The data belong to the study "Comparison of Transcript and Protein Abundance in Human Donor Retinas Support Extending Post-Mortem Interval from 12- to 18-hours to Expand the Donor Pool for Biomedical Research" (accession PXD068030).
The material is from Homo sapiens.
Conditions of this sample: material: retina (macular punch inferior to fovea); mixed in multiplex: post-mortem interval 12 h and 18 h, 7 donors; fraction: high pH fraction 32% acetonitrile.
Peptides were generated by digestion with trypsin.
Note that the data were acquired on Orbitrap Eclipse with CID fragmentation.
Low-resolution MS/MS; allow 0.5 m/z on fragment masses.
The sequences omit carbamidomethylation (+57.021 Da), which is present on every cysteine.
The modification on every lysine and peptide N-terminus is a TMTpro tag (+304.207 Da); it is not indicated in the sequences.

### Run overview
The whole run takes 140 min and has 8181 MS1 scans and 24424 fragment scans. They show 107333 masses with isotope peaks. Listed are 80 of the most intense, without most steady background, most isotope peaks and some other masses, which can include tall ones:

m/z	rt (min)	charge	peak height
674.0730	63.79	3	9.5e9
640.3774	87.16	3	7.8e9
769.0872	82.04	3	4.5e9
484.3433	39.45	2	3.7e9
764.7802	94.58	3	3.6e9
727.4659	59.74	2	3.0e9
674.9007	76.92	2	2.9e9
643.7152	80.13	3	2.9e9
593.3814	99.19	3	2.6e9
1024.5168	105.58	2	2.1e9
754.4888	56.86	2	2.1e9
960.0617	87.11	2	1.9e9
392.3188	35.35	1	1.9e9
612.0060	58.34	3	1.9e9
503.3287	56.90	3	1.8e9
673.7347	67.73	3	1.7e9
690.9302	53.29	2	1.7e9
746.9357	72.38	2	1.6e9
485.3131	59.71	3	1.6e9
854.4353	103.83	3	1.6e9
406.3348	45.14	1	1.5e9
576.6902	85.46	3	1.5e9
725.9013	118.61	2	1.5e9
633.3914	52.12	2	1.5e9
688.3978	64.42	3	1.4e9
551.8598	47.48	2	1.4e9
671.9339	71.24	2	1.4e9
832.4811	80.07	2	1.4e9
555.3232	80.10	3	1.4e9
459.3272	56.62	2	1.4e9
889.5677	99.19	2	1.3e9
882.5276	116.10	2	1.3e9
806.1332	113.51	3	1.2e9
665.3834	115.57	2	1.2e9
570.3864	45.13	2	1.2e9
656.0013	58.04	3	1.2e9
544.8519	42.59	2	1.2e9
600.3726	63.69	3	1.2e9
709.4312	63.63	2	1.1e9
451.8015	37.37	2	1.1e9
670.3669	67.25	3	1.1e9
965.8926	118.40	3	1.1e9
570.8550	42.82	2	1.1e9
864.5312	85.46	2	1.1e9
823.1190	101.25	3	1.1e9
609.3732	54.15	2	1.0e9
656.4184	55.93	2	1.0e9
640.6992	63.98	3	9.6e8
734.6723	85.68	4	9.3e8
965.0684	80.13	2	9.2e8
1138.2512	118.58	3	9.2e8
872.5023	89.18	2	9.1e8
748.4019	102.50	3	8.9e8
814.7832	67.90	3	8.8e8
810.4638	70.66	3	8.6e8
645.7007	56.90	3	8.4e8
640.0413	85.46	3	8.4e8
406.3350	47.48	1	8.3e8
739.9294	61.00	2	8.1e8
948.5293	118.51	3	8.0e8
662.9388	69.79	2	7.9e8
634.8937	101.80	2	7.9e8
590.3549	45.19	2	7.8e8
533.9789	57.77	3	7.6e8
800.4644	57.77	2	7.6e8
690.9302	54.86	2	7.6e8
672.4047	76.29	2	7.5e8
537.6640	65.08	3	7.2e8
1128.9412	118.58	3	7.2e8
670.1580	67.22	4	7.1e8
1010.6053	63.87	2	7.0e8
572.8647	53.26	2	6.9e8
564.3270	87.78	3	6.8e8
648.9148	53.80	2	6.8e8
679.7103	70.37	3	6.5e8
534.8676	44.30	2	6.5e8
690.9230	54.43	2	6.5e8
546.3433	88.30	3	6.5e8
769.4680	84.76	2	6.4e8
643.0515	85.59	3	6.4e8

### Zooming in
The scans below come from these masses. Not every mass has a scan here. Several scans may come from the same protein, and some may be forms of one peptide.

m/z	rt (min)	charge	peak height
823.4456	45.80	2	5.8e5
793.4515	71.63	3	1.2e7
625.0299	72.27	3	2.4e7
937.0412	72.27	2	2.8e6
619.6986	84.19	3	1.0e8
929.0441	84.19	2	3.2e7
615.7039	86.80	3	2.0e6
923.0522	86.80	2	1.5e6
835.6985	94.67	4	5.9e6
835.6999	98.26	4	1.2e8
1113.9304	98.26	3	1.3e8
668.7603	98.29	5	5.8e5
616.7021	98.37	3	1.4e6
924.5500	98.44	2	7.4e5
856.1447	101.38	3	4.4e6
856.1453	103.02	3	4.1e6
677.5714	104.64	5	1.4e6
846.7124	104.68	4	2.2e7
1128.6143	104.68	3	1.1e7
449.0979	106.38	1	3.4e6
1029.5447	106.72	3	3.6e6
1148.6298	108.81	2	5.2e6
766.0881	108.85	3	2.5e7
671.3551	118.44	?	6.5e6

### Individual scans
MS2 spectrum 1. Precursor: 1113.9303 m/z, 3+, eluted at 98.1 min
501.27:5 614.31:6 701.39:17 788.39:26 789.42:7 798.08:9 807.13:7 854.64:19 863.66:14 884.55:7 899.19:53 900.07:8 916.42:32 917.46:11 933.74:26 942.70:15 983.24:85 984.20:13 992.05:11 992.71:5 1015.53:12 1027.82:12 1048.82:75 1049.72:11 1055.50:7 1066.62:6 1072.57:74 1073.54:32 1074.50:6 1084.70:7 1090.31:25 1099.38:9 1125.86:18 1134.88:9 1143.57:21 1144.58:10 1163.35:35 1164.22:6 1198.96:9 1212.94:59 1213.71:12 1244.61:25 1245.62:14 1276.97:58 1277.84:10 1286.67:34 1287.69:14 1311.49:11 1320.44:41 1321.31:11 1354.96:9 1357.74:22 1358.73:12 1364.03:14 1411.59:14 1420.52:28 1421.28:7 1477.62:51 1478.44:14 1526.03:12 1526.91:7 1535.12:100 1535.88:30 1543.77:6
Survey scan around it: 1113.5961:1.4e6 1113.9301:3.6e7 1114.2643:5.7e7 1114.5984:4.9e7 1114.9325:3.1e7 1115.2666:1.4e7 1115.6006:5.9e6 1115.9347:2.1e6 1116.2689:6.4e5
Fragment annotation:
m/z 614.31: y5
m/z 701.39: y6 +S
m/z 788.39: y7 +S
m/z 916.42: y8 +Q
m/z 1015.53: y9 +V
m/z 1072.57: y10 +G
m/z 1143.57: y11 +A
m/z 1244.61: y12 +T
m/z 1357.74: y13 +L
m/z 1543.77: y15 +SV
m/z 1027.82: y20(2+)
m/z 884.55: b5
m/z 1084.70: b7 +SI
m/z 1286.67: b9 +SD
m/z 807.13: b12(2+) +PQT
m/z 863.66: b13(2+) +L
m/z 899.19: b14(2+) +A
m/z 942.70: b15(2+) +S
m/z 992.05: b16(2+) +V
m/z 1048.82: b17(2+) +L
m/z 1099.38: b18(2+) +T
m/z 1134.88: b19(2+) +A
m/z 1163.35: b20(2+) +G
m/z 1212.94: b21(2+) +V
m/z 1276.97: b22(2+) +Q
m/z 1320.44: b23(2+) +S
m/z 1364.03: b24(2+) +S
m/z 1420.52: b25(2+) +L
m/z 1477.62: b26(2+) +N
m/z 1535.12: b27(2+) +D
m/z 1055.50: y10-NH3
m/z 1066.62: b7-H2O
m/z 933.74: b15-H2O(2+)
m/z 1090.31: b18-H2O(2+)
m/z 1125.86: b19-H2O(2+)
m/z 1354.96: b24-H2O(2+)
m/z 1526.03: b27-H2O(2+)
m/z 789.42: y7 M+1
m/z 917.46: y8 M+1
m/z 1073.54: y10 M+1
m/z 1144.58: y11 M+1
m/z 1245.62: y12 M+1
m/z 1287.69: b9 M+1
m/z 1358.73: y13 M+1
Proposed sequence: SHEILSISDPQTLASVLTAGVQSSLNDPR, 99%
Source protein: Retinol-binding protein 3 (RBP3, P10745)

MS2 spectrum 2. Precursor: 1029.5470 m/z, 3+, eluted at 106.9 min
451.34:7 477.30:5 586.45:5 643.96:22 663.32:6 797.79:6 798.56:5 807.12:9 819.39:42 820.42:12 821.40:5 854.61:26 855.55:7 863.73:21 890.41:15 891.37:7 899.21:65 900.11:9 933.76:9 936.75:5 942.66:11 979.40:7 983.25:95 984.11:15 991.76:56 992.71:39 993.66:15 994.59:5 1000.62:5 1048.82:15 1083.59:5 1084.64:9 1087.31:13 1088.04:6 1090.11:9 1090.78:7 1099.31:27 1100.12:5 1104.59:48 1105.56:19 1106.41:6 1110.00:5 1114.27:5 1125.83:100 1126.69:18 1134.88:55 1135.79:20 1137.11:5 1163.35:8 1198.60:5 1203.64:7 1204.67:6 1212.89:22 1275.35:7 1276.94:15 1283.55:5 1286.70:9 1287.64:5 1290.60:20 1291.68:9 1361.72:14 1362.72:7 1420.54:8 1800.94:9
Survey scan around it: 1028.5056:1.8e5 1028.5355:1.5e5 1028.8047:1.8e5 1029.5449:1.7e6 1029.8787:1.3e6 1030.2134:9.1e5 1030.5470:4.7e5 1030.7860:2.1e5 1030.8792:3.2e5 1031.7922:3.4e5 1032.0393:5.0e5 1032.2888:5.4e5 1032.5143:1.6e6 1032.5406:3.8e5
Compared with scan 1, the neutral mass is about 253.15 Da lighter. Shared peaks include scan 1's b16(2+), b17(2+), b18(2+), b19(2+), b20(2+), b21(2+), b22(2+) and b25(2+). Moved by the same mass: that scan's y8 to 663.32 (y6 here), y10 to 819.39 (y8 here), y11 to 890.41 (y9 here), y13 to 1104.59 (y11 here), y15 to 1290.60 (y13 here).
Fragment annotation:
m/z 663.32: y6
m/z 819.39: y8 +GV
m/z 890.41: y9 +A
m/z 1104.59: y11 +LT
m/z 1203.64: y12 +V
m/z 1290.60: y13 +S
m/z 1361.72: y14 +A
m/z 1800.94: y18
m/z 1084.64: b7
m/z 586.45: b8(2+) +S
m/z 1286.70: b9 +D
m/z 643.96: b9(2+)
m/z 807.12: b12(2+) +PQT
m/z 863.73: b13(2+) +L
m/z 899.21: b14(2+) +A
m/z 942.66: b15(2+) +S
m/z 991.76: b16(2+) +V
m/z 1048.82: b17(2+) +L
m/z 1099.31: b18(2+) +T
m/z 1134.88: b19(2+) +A
m/z 1163.35: b20(2+) +G
m/z 1212.89: b21(2+) +V
m/z 1276.94: b22(2+) +Q
m/z 1420.54: b25(2+) +SSL
m/z 854.61: b13-H2O(2+)
m/z 933.76: b15-H2O(2+)
m/z 983.25: b16-H2O(2+)
m/z 1090.11: b18-H2O(2+)
m/z 1125.83: b19-H2O(2+)
m/z 820.42: y8 M+1
m/z 891.37: y9 M+1
m/z 1105.56: y11 M+1
m/z 1204.67: y12 M+1
m/z 1287.64: b9 M+1
m/z 1291.68: y13 M+1
m/z 1362.72: y14 M+1
Proposed sequence: SHEILSISDPQTLASVLTAGVQSSLND, 99%
Source protein: Retinol-binding protein 3 (RBP3, P10745)

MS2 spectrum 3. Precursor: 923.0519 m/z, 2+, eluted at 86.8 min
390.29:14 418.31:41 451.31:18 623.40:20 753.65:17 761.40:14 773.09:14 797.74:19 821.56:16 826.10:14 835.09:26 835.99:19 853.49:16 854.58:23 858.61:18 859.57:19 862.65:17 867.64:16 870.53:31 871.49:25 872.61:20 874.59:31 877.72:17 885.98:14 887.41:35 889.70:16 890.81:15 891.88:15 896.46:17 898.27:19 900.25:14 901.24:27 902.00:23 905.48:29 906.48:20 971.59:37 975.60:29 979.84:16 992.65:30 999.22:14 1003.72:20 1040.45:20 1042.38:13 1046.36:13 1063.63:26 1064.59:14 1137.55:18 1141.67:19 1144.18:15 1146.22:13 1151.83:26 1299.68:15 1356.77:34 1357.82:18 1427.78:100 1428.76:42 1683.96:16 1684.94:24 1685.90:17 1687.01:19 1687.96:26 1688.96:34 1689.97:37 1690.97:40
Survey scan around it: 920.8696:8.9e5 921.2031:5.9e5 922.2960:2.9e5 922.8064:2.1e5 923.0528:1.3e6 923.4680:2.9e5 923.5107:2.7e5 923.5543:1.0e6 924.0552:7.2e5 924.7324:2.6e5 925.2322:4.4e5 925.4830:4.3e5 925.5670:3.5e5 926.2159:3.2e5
Fragment annotation:
m/z 870.53: y7
m/z 971.59: y8 +T
m/z 1141.67: y10 +GI
m/z 1299.68: y12 +GT
m/z 1356.77: y13 +G
m/z 1427.78: y14 +A
m/z 418.31: b1 +I
m/z 761.40: b6
m/z 874.59: b7 +I
m/z 975.60: b8 +T
m/z 853.49: y7-NH3
m/z 390.29: a1
m/z 1357.82: y13 M+1
m/z 1428.76: y14 M+1
Proposed sequence: IAGGTGITPMLQLIR, 99%
Source protein: NADH-cytochrome b5 reductase 1 (CYB5R1, Q9UHQ9) (or a close relative)

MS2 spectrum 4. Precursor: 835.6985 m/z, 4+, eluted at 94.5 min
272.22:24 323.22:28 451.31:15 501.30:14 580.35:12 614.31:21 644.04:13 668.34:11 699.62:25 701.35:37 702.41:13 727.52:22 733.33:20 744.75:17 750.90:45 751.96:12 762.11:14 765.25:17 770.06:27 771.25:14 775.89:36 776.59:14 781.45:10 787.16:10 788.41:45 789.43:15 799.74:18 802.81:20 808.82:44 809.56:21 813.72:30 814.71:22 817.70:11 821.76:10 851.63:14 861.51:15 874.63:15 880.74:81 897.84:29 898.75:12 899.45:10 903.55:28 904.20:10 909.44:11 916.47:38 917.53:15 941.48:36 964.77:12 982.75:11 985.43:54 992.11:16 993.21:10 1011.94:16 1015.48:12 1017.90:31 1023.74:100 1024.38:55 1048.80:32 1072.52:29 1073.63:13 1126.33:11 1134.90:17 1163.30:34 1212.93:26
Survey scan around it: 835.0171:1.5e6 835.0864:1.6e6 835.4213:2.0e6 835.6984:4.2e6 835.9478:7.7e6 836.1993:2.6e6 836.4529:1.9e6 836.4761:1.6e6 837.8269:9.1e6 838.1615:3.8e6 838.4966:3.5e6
The same neutral mass as scan 1, at another charge, but 4 min earlier. Shared peaks include scan 1's b20(2+), b21(2+), y5, y6, y7, y8, y9 and y10.
Fragment annotation:
m/z 272.22: y2 +PR
m/z 501.30: y4 +ND
m/z 614.31: y5 +L
m/z 701.35: y6 +S
m/z 788.41: y7 +S
m/z 916.47: y8 +Q
m/z 1015.48: y9 +V
m/z 1072.52: y10 +G
m/z 644.04: b9(2+)
m/z 992.11: b16(2+)
m/z 1048.80: b17(2+) +L
m/z 1134.90: b19(2+) +TA
m/z 1163.30: b20(2+) +G
m/z 1212.93: b21(2+) +V
m/z 899.45: y8-NH3 or b14(2+)
m/z 702.41: y6 M+1
m/z 789.43: y7 M+1
m/z 917.53: y8 M+1
m/z 1073.63: y10 M+1
Proposed sequence: SHEILSISDPQTLASVLTAGVQSSLNDPR, 90%
Source protein: Retinol-binding protein 3 (RBP3, P10745)

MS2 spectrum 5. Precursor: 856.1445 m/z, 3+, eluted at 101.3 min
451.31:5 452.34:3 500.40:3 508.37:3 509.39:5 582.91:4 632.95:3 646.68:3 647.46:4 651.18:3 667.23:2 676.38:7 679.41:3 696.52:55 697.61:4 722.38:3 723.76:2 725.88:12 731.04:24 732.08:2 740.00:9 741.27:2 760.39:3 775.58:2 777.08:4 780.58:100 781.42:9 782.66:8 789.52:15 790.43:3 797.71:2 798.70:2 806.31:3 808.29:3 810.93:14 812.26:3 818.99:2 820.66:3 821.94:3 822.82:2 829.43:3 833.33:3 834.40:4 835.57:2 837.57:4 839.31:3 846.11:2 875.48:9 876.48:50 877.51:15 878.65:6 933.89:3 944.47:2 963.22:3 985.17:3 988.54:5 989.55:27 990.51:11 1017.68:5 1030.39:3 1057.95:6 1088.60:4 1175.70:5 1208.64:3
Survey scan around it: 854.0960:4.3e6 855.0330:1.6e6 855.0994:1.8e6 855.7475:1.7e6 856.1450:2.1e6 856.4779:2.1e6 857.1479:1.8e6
Fragment annotation:
m/z 451.31: y3 +YLR
m/z 508.37: y4 +G
m/z 722.38: y6 +N[+0.9840]V
m/z 876.48: y8 +PG
m/z 989.55: y9 +L
m/z 1088.60: y10 +V
m/z 1175.70: y11 +S
m/z 775.58: y14(2+) +FQV
m/z 1017.68: b7
m/z 696.52: b10(2+) +FQV
m/z 740.00: b11(2+) +S
m/z 789.52: b12(2+) +V
m/z 731.04: b11-H2O(2+)
m/z 780.58: b12-H2O(2+)
m/z 877.51: y8 M+1
m/z 990.51: y9 M+1
Proposed sequence: QALVDSVFQVSVLPGN[+0.9840]VGYLR, 80%
Source protein: Retinol-binding protein 3 (RBP3, P10745), if the peptide is right

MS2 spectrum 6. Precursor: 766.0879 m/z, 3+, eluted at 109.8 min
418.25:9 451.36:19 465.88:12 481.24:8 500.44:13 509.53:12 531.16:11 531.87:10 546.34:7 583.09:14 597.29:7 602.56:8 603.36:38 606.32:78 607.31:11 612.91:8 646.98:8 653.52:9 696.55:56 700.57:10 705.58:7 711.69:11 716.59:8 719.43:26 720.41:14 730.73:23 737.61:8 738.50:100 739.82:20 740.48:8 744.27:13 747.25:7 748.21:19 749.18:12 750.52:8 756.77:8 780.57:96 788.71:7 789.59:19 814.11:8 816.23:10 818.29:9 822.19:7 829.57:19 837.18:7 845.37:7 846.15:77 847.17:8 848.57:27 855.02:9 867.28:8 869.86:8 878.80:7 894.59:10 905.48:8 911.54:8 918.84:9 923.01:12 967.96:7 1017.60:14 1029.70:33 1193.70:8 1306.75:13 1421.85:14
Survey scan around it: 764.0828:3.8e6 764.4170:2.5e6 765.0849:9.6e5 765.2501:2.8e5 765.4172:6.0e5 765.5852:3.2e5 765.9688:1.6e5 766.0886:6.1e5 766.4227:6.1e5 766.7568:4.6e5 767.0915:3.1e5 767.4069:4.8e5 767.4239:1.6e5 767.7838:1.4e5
Fragment annotation:
m/z 606.32: y6
m/z 719.43: y7 +L
m/z 818.29: y8 +V
m/z 905.48: y9 +S
m/z 716.59: b4
m/z 1017.60: b7 +DSV
m/z 646.98: b9(2+) +FQ
m/z 696.55: b10(2+) +V
m/z 739.82: b11(2+) +S
m/z 789.59: b12(2+) +V
m/z 846.15: b13(2+) +L
m/z 894.59: b14(2+) +P
m/z 923.01: b15(2+) +G
m/z 1029.70: b17(2+) +NV
m/z 780.57: b12-H2O(2+)
m/z 837.18: b13-H2O(2+)
m/z 509.53: b7(2+) or y5
m/z 607.31: y6 M+1
m/z 720.41: y7 M+1
Proposed sequence: QALVDSVFQVSVLPGNVGY, 90%
Source protein: Retinol-binding protein 3 (RBP3, P10745)

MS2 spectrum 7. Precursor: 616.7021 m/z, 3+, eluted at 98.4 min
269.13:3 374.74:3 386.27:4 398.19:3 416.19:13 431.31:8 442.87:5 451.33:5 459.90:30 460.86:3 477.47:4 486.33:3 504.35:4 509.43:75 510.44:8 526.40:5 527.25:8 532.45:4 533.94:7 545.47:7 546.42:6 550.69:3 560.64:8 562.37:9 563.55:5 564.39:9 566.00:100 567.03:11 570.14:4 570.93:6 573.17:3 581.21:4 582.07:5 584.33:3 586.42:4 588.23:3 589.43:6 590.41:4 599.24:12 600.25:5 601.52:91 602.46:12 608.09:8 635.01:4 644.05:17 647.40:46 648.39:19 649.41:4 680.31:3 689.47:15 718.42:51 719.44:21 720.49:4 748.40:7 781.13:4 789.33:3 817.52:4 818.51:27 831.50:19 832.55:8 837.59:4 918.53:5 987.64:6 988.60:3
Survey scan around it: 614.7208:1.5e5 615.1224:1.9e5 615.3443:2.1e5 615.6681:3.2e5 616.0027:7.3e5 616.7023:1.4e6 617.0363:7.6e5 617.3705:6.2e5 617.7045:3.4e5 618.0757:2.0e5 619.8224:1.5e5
Fragment annotation:
m/z 647.40: y5
m/z 718.42: y6 +A
m/z 831.50: y7 +L
m/z 416.19: y7(2+)
m/z 987.64: y9 +GV
m/z 644.05: y12(2+) +SVL
m/z 562.37: b3 +ADA
m/z 748.40: b5 +SV
m/z 431.31: b6(2+) +L
m/z 918.53: b7 +G
m/z 459.90: b7(2+)
m/z 509.43: b8(2+) +V
m/z 566.00: b9(2+) +L
m/z 601.52: b10(2+) +A
m/z 837.59: b14(2+)
m/z 648.39: y5 M+1
m/z 719.44: y6 M+1
m/z 832.55: y7 M+1
m/z 988.60: y9 M+1
Proposed sequence: ADASVLGVLAPYVLR, 99%
Source protein: Retinol-binding protein 3 (RBP3, P10745)

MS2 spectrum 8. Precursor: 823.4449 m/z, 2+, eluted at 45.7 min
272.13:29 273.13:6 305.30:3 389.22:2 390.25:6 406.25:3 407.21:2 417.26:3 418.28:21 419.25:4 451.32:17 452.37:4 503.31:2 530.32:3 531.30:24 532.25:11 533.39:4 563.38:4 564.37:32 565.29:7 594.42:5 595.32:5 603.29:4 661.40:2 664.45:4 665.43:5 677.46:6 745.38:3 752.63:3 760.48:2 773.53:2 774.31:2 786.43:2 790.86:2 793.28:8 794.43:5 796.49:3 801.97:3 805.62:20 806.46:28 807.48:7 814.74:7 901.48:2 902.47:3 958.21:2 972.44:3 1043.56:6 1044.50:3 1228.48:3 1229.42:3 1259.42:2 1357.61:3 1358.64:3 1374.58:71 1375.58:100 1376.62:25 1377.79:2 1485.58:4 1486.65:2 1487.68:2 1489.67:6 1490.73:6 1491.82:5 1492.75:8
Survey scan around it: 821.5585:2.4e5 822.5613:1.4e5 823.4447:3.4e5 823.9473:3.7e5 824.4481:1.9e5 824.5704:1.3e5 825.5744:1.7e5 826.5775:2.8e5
Fragment annotation:
m/z 272.13: y2 +PR
m/z 1228.48: y12
m/z 418.28: b1 +L
m/z 773.53: b5
m/z 901.48: b6 +Q
m/z 972.44: b7 +A
m/z 1374.58: b11
m/z 1357.61: b11-NH3
m/z 390.25: a1
m/z 419.25: b1 M+1
Proposed sequence: LNAGLQAASEDPR, 99%
Source protein: Retinol-binding protein 3 (RBP3, P10745)

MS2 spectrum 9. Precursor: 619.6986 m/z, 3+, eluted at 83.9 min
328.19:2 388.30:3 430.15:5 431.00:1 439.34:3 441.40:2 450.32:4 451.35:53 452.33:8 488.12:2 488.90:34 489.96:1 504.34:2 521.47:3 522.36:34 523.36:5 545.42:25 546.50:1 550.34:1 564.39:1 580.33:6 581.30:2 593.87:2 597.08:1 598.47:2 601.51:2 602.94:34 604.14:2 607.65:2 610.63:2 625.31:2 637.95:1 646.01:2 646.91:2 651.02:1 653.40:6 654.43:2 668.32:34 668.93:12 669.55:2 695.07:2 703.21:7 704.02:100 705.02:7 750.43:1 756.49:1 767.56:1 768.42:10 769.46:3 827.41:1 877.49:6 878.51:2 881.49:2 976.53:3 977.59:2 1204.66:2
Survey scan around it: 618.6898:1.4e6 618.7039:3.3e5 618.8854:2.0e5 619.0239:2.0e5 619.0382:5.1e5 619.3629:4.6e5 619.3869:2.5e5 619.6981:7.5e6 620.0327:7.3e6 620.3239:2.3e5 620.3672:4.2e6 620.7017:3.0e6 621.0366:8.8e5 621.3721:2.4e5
Fragment annotation:
m/z 451.35: y1 +K
m/z 522.36: y2 +A
m/z 653.40: y3 +M
m/z 768.42: y4 +D
m/z 881.49: y5 +L
m/z 441.40: y5(2+)
m/z 580.33: b2 +FQ
m/z 877.49: b5 +PSL
m/z 439.34: b5(2+)
m/z 976.53: b6 +V
m/z 488.90: b6(2+)
m/z 545.42: b7(2+) +L
m/z 1204.66: b8 +D
m/z 602.94: b8(2+)
m/z 668.32: b9(2+) +M
m/z 704.02: b10(2+) +A
m/z 430.15: b5-H2O(2+)
m/z 523.36: y2 M+1
m/z 581.30: b2 M+1
m/z 654.43: y3 M+1
m/z 769.46: y4 M+1
m/z 878.51: b5 M+1
m/z 977.59: b6 M+1
Proposed sequence: FQPSLVLDMAK, 99%
Source protein: Retinol-binding protein 3 (RBP3, P10745)

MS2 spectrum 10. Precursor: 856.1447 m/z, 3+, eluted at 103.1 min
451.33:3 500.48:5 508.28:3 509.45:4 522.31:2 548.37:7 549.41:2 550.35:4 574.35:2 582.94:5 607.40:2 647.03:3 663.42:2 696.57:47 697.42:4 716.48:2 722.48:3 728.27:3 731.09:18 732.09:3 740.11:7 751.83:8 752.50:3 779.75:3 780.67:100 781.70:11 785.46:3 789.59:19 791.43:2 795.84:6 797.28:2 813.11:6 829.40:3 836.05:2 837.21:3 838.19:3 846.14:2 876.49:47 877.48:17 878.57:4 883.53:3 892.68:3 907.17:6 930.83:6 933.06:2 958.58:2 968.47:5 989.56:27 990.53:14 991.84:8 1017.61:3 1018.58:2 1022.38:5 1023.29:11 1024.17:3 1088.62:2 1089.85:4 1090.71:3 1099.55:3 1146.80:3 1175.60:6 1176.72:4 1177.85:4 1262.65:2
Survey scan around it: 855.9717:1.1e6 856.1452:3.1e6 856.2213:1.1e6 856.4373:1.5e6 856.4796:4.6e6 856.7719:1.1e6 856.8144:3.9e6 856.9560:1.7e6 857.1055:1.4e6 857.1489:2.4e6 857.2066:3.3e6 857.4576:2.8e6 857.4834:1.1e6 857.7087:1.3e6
Relative to scan 6, this peptide measures about 270.17 Da heavier. Recurring here: that scan's b4, b7, b10(2+) and b12(2+). Moved by the same mass: that scan's y6 to 876.49 (y8 here), y7 to 989.56 (y9 here), y8 to 1088.62 (y10 here), y9 to 1175.60 (y11 here).
Fragment annotation:
m/z 451.33: y3 +YLR
m/z 508.28: y4 +G
m/z 607.40: y5 +V
m/z 722.48: y6 +N[+0.9840]
m/z 876.49: y8 +PG
m/z 989.56: y9 +L
m/z 1088.62: y10 +V
m/z 1175.60: y11 +S
m/z 716.48: b4
m/z 1017.61: b7 +DSV
m/z 696.57: b10(2+) +FQV
m/z 789.59: b12(2+) +SV
m/z 1023.29: y19-H2O(2+)
m/z 731.09: b11-H2O(2+)
m/z 780.67: b12-H2O(2+)
m/z 877.48: y8 M+1
m/z 990.53: y9 M+1
m/z 1018.58: b7 M+1
m/z 1176.72: y11 M+1
Proposed sequence: QALVDSVFQVSVLPGN[+0.9840]VGYLR, 98%
Source protein: Retinol-binding protein 3 (RBP3, P10745)

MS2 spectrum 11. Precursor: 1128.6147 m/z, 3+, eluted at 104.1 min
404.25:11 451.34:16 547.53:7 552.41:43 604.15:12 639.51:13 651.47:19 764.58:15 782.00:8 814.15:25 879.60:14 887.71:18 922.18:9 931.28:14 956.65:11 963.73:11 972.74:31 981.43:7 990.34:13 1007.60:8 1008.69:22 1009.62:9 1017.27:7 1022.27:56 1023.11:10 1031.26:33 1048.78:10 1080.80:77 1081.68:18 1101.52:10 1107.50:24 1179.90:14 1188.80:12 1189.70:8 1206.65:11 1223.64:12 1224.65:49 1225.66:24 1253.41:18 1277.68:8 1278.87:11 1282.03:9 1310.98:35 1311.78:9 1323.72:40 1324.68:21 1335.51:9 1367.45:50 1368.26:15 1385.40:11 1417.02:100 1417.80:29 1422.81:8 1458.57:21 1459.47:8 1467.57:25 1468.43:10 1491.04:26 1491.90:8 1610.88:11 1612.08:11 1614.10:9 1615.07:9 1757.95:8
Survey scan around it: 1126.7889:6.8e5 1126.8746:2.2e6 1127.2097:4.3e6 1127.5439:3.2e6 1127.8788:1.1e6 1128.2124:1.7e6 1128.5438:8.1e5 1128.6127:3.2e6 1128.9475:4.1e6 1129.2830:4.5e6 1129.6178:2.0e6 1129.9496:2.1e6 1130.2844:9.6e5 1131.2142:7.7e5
Fragment annotation:
m/z 451.34: y1 +K
m/z 552.41: y2 +T
m/z 651.47: y3 +V
m/z 764.58: y4 +L
m/z 879.60: y5 +D
m/z 1008.69: y6 +E
m/z 1224.65: y8 +SE
m/z 1323.72: y9 +V
m/z 1422.81: y10 +V
m/z 1610.88: y12 +ST
m/z 1757.95: y13 +F
m/z 1278.87: y20(2+)
m/z 1335.51: y21(2+) +L
m/z 1491.04: y24(2+) +PTL
m/z 404.25: b1 +V
m/z 956.65: b6
m/z 547.53: b7(2+) +H
m/z 604.15: b8(2+) +L
m/z 1277.68: b9 +A
m/z 639.51: b9(2+)
m/z 814.15: b12(2+) +SM[+15.9949]D
m/z 887.71: b13(2+) +F
m/z 931.28: b14(2+) +S
m/z 981.43: b15(2+) +T
m/z 1031.26: b16(2+) +V
m/z 1080.80: b17(2+) +V
m/z 1253.41: b20(2+) +SEE
m/z 1310.98: b21(2+) +D
m/z 1367.45: b22(2+) +L
m/z 1417.02: b23(2+) +V
m/z 1467.57: b24(2+) +T
m/z 972.74: b15-H2O(2+)
m/z 1022.27: b16-H2O(2+)
m/z 922.18: b14-H2O(2+) or y22-H2O(3+)
m/z 1188.80: b19(2+) or b8-H2O
m/z 1206.65: y8-H2O or b8
m/z 1009.62: y6 M+1
m/z 1225.66: y8 M+1
m/z 1324.68: y9 M+1
m/z 1612.08: y12 M+1
Proposed sequence: VPTLLQHLASM[+15.9949]DFSTVVSEEDLVTK, 99%
Source protein: Retinol-binding protein 3 (RBP3, P10745)

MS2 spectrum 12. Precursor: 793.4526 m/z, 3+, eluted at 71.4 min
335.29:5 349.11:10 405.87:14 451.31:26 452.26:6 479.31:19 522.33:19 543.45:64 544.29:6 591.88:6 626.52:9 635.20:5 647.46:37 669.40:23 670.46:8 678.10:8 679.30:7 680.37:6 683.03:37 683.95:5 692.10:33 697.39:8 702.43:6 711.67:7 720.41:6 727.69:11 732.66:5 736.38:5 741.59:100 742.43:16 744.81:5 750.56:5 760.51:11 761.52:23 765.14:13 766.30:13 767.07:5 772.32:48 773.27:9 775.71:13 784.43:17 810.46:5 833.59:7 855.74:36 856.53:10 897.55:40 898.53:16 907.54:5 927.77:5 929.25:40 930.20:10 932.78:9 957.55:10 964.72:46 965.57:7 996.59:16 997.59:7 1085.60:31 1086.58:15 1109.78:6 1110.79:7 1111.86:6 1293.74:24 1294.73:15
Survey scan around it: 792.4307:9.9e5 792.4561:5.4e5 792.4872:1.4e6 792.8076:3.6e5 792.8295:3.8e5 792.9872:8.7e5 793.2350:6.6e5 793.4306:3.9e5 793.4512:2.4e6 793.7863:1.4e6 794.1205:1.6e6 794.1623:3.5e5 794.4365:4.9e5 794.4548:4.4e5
Compared with scan 9, this peptide measures about 521.26 Da heavier. Recurring here: scan 9's y1 and y2. Moved by the same mass, divided by the ion's charge: scan 9's b9(2+) to 929.25 (b14(2+) here), b10(2+) to 964.72 (b15(2+) here).
Fragment annotation:
m/z 451.31: y1 +K
m/z 522.33: y2 +A
m/z 669.40: y3 +M[+15.9949]
m/z 335.29: y3(2+)
m/z 784.43: y4 +D
m/z 897.55: y5 +L
m/z 996.59: y6 +V
m/z 1109.78: y7 +L
m/z 1293.74: y9 +PS
m/z 647.46: y9(2+)
m/z 711.67: y10(2+) +Q
m/z 697.39: b4
m/z 349.11: b4(2+)
m/z 810.46: b5 +L
m/z 405.87: b5(2+)
m/z 957.55: b6 +F
m/z 479.31: b6(2+)
m/z 1085.60: b7 +Q
m/z 543.45: b7(2+)
m/z 591.88: b8(2+) +P
m/z 692.10: b10(2+) +SL
m/z 741.59: b11(2+) +V
m/z 855.74: b13(2+) +LD
m/z 929.25: b14(2+) +M[+15.9949]
m/z 964.72: b15(2+) +A
m/z 702.43: y10-H2O(2+)
m/z 626.52: b9-H2O(2+)
m/z 683.03: b10-H2O(2+)
m/z 452.26: y1 M+1
m/z 670.46: y3 M+1
m/z 898.53: y5 M+1
m/z 997.59: y6 M+1
m/z 1086.58: b7 M+1
m/z 1294.73: y9 M+1
Proposed sequence: GPTHLFQPSLVLDM[+15.9949]AK, 99%
Source protein: Retinol-binding protein 3 (RBP3, P10745)

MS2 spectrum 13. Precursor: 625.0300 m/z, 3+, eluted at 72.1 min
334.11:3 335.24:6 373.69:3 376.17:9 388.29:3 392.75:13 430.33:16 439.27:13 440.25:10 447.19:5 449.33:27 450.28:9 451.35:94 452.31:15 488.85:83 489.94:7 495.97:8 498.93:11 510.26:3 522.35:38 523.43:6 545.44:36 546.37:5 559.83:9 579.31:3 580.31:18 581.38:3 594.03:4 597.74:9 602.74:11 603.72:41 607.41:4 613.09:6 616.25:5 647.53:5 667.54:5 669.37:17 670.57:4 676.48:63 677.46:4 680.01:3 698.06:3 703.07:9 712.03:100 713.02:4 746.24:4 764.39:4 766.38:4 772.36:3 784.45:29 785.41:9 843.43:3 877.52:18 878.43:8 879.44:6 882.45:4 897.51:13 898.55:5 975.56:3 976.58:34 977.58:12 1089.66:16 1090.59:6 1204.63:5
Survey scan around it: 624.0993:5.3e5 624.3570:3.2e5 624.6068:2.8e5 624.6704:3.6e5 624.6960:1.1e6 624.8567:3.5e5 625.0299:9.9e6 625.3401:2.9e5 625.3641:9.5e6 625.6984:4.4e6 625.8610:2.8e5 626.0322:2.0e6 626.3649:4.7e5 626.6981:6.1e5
Relative to scan 9, the neutral mass is about 15.99 Da heavier. Recurring here: that scan's b5(2+), b6, b6(2+), b7(2+), b8, b8(2+), y1 and y2. Moved by the same mass, divided by the ion's charge: that scan's b9(2+) to 676.48, b10(2+) to 712.03, y3 to 669.37, y4 to 784.45, y5 to 897.51.
Fragment annotation:
m/z 451.35: y1 +K
m/z 522.35: y2 +A
m/z 669.37: y3 +M[+15.9949]
m/z 335.24: y3(2+)
m/z 784.45: y4 +D
m/z 392.75: y4(2+)
m/z 897.51: y5 +L
m/z 449.33: y5(2+)
m/z 498.93: y6(2+) +V
m/z 647.53: y9(2+) +PSL
m/z 580.31: b2 +FQ
m/z 764.39: b4 +PS
m/z 877.52: b5 +L
m/z 439.27: b5(2+)
m/z 976.58: b6 +V
m/z 488.85: b6(2+)
m/z 1089.66: b7 +L
m/z 545.44: b7(2+)
m/z 1204.63: b8 +D
m/z 602.74: b8(2+)
m/z 676.48: b9(2+) +M[+15.9949]
m/z 712.03: b10(2+) +A
m/z 766.38: y4-H2O
m/z 430.33: b5-H2O(2+)
m/z 703.07: b10-H2O(2+) or y10-NH3(2+)
m/z 523.43: y2 M+1
m/z 581.38: b2 M+1
m/z 785.41: y4 M+1
m/z 878.43: b5 M+1
m/z 898.55: y5 M+1
m/z 977.58: b6 M+1
m/z 1090.59: b7 M+1
Proposed sequence: FQPSLVLDM[+15.9949]AK, 99%
Source protein: Retinol-binding protein 3 (RBP3, P10745)

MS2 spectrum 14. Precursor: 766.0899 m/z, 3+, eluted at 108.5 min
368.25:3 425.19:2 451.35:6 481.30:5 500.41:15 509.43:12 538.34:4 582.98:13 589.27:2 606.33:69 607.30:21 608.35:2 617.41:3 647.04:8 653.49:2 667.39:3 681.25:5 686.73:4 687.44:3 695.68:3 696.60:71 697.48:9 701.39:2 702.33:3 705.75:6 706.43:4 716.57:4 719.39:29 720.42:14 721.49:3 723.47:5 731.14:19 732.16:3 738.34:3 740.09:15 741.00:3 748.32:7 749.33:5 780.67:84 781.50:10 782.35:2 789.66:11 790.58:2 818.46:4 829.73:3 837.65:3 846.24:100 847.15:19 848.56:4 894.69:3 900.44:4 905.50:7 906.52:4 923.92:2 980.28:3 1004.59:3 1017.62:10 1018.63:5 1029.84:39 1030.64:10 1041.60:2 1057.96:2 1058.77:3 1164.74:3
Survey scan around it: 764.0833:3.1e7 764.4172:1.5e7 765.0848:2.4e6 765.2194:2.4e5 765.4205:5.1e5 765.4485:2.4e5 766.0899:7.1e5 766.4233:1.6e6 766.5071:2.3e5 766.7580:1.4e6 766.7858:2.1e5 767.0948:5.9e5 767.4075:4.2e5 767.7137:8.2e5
Same precursor as scan 6. Recurring here: scan 6's b12(2+), b13(2+), b14(2+), b17(2+), y6, y7, y8 and y9.
Fragment annotation:
m/z 606.33: y6
m/z 719.39: y7 +L
m/z 818.46: y8 +V
m/z 905.50: y9 +S
m/z 1004.59: y10 +V
m/z 617.41: b3 +QAL
m/z 716.57: b4 +V
m/z 1017.62: b7 +DSV
m/z 1164.74: b8 +F
m/z 582.98: b8(2+)
m/z 647.04: b9(2+) +Q
m/z 696.60: b10(2+) +V
m/z 740.09: b11(2+) +S
m/z 789.66: b12(2+) +V
m/z 846.24: b13(2+) +L
m/z 894.69: b14(2+) +P
m/z 1029.84: b17(2+) +GNV
m/z 589.27: y6-NH3
m/z 701.39: y7-H2O
m/z 702.33: y7-NH3
m/z 731.14: b11-H2O(2+)
m/z 780.67: b12-H2O(2+)
m/z 509.43: b7(2+) or y5
m/z 607.30: y6 M+1
m/z 720.42: y7 M+1
m/z 906.52: y9 M+1
m/z 1018.63: b7 M+1
Proposed sequence: QALVDSVFQVSVLPGNVGY, 99%
Source protein: Retinol-binding protein 3 (RBP3, P10745)

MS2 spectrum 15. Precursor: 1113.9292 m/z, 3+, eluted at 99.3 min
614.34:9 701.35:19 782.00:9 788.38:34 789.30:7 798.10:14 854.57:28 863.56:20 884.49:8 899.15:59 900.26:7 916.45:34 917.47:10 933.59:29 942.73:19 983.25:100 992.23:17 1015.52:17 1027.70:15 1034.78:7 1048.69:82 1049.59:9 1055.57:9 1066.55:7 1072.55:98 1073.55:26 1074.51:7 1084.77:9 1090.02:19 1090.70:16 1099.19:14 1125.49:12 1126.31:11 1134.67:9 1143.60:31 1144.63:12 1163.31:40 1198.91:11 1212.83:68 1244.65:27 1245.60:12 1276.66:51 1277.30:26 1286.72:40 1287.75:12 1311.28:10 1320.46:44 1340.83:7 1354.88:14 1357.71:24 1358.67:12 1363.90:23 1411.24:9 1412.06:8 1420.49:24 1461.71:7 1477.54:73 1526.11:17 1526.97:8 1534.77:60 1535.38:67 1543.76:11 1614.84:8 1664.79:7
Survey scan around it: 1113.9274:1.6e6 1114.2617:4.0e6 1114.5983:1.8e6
The same neutral mass as scan 4, in a different charge state, but 5 min later. The peaks in common include that scan's b20(2+), b21(2+), y5, y6, y7, y8, y9 and y10.
Fragment annotation:
m/z 614.34: y5
m/z 701.35: y6 +S
m/z 788.38: y7 +S
m/z 916.45: y8 +Q
m/z 1015.52: y9 +V
m/z 1072.55: y10 +G
m/z 1143.60: y11 +A
m/z 1244.65: y12 +T
m/z 1357.71: y13 +L
m/z 1543.76: y15 +SV
m/z 1614.84: y16 +A
m/z 1027.70: y20(2+)
m/z 884.49: b5
m/z 1286.72: b9
m/z 863.56: b13(2+)
m/z 899.15: b14(2+) +A
m/z 942.73: b15(2+) +S
m/z 992.23: b16(2+) +V
m/z 1048.69: b17(2+) +L
m/z 1099.19: b18(2+) +T
m/z 1134.67: b19(2+) +A
m/z 1163.31: b20(2+) +G
m/z 1212.83: b21(2+) +V
m/z 1276.66: b22(2+) +Q
m/z 1320.46: b23(2+) +S
m/z 1363.90: b24(2+) +S
m/z 1420.49: b25(2+) +L
m/z 1477.54: b26(2+) +N
m/z 1534.77: b27(2+) +D
m/z 1055.57: y10-NH3
m/z 1340.83: y13-NH3
m/z 1066.55: b7-H2O
m/z 933.59: b15-H2O(2+)
m/z 1311.28: b23-H2O(2+)
m/z 1354.88: b24-H2O(2+)
m/z 1411.24: b25-H2O(2+)
m/z 1125.49: y11-H2O or b19-H2O(2+)
m/z 789.30: y7 M+1
m/z 917.47: y8 M+1
m/z 1073.55: y10 M+1
m/z 1144.63: y11 M+1
m/z 1245.60: y12 M+1
m/z 1287.75: b9 M+1
m/z 1358.67: y13 M+1
Proposed sequence: SHEILSISDPQTLASVLTAGVQSSLNDPR, 99%
Source protein: Retinol-binding protein 3 (RBP3, P10745)

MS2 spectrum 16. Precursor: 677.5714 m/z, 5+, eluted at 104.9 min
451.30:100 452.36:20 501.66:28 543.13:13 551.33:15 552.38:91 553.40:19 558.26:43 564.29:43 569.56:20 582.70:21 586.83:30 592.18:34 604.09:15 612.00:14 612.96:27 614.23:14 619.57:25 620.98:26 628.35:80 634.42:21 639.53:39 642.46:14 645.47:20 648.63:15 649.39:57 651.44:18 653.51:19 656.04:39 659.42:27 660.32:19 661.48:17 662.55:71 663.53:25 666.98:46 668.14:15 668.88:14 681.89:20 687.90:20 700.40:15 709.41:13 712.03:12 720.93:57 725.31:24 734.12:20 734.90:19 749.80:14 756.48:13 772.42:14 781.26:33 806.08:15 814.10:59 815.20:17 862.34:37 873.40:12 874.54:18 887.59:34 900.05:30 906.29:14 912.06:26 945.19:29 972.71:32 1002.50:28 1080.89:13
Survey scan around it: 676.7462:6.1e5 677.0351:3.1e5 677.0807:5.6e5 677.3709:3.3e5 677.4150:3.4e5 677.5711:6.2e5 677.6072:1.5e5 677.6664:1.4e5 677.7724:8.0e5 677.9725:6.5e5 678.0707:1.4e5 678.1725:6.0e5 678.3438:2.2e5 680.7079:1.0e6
The same neutral mass as scan 11, at another charge. The peaks in common include that scan's b8(2+), b9(2+), b12(2+), b13(2+), y1, y2 and y3.
Fragment annotation:
m/z 451.30: y1 +K
m/z 552.38: y2 +T
m/z 651.44: y3 +V
m/z 662.55: y9(2+)
m/z 806.08: y12(2+) +STV
m/z 604.09: b8(2+)
m/z 639.53: b9(2+) +A
m/z 756.48: b11(2+) +SM[+15.9949]
m/z 814.10: b12(2+) +D
m/z 887.59: b13(2+) +F
m/z 634.42: y3-NH3
m/z 452.36: y1 M+1
m/z 553.40: y2 M+1
Proposed sequence: VPTLLQHLASM[+15.9949]DFSTVVSEEDLVTK, 99%
Source protein: Retinol-binding protein 3 (RBP3, P10745)

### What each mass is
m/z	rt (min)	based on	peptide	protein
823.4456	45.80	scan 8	LNAGLQAASEDPR	RBP3
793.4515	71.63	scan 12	GPTHLFQPSLVLDM[+15.9949]AK	RBP3
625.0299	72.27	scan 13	FQPSLVLDM[+15.9949]AK	RBP3
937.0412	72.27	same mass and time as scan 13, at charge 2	FQPSLVLDM[+15.9949]AK	RBP3
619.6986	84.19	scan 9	FQPSLVLDMAK	RBP3
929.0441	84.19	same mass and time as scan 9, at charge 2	FQPSLVLDMAK	RBP3
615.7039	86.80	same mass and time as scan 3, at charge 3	IAGGTGITPMLQLIR	CYB5R1 (or a close relative)
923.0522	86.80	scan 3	IAGGTGITPMLQLIR	CYB5R1 (or a close relative)
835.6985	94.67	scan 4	SHEILSISDPQTLASVLTAGVQSSLNDPR	RBP3
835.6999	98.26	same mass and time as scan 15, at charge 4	SHEILSISDPQTLASVLTAGVQSSLNDPR	RBP3
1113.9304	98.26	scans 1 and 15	SHEILSISDPQTLASVLTAGVQSSLNDPR	RBP3
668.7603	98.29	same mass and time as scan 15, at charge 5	SHEILSISDPQTLASVLTAGVQSSLNDPR	RBP3
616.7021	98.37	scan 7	ADASVLGVLAPYVLR	RBP3
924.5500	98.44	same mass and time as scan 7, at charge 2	ADASVLGVLAPYVLR	RBP3
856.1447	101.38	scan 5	QALVDSVFQVSVLPGN[+0.9840]VGYLR (uncertain)	RBP3, if the peptide is right
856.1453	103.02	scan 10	QALVDSVFQVSVLPGN[+0.9840]VGYLR	RBP3
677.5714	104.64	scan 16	VPTLLQHLASM[+15.9949]DFSTVVSEEDLVTK	RBP3
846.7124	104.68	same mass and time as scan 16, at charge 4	VPTLLQHLASM[+15.9949]DFSTVVSEEDLVTK	RBP3
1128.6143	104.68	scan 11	VPTLLQHLASM[+15.9949]DFSTVVSEEDLVTK	RBP3
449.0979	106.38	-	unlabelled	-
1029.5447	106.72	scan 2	SHEILSISDPQTLASVLTAGVQSSLND	RBP3
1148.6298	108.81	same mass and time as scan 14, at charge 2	QALVDSVFQVSVLPGNVGY	RBP3
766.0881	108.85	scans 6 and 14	QALVDSVFQVSVLPGNVGY	RBP3
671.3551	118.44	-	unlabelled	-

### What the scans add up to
- Scans 1, 2, 4, 6, 7, 8, 9, 10, 11, 12, 13, 14, 15 and 16: 9 peptides of Retinol-binding protein 3 (RBP3, P10745). These scans cover residues 18-33, 58-86, 347-384, 423-443 and 448-462 of its 1247 residues. Scan 5 may belong here too.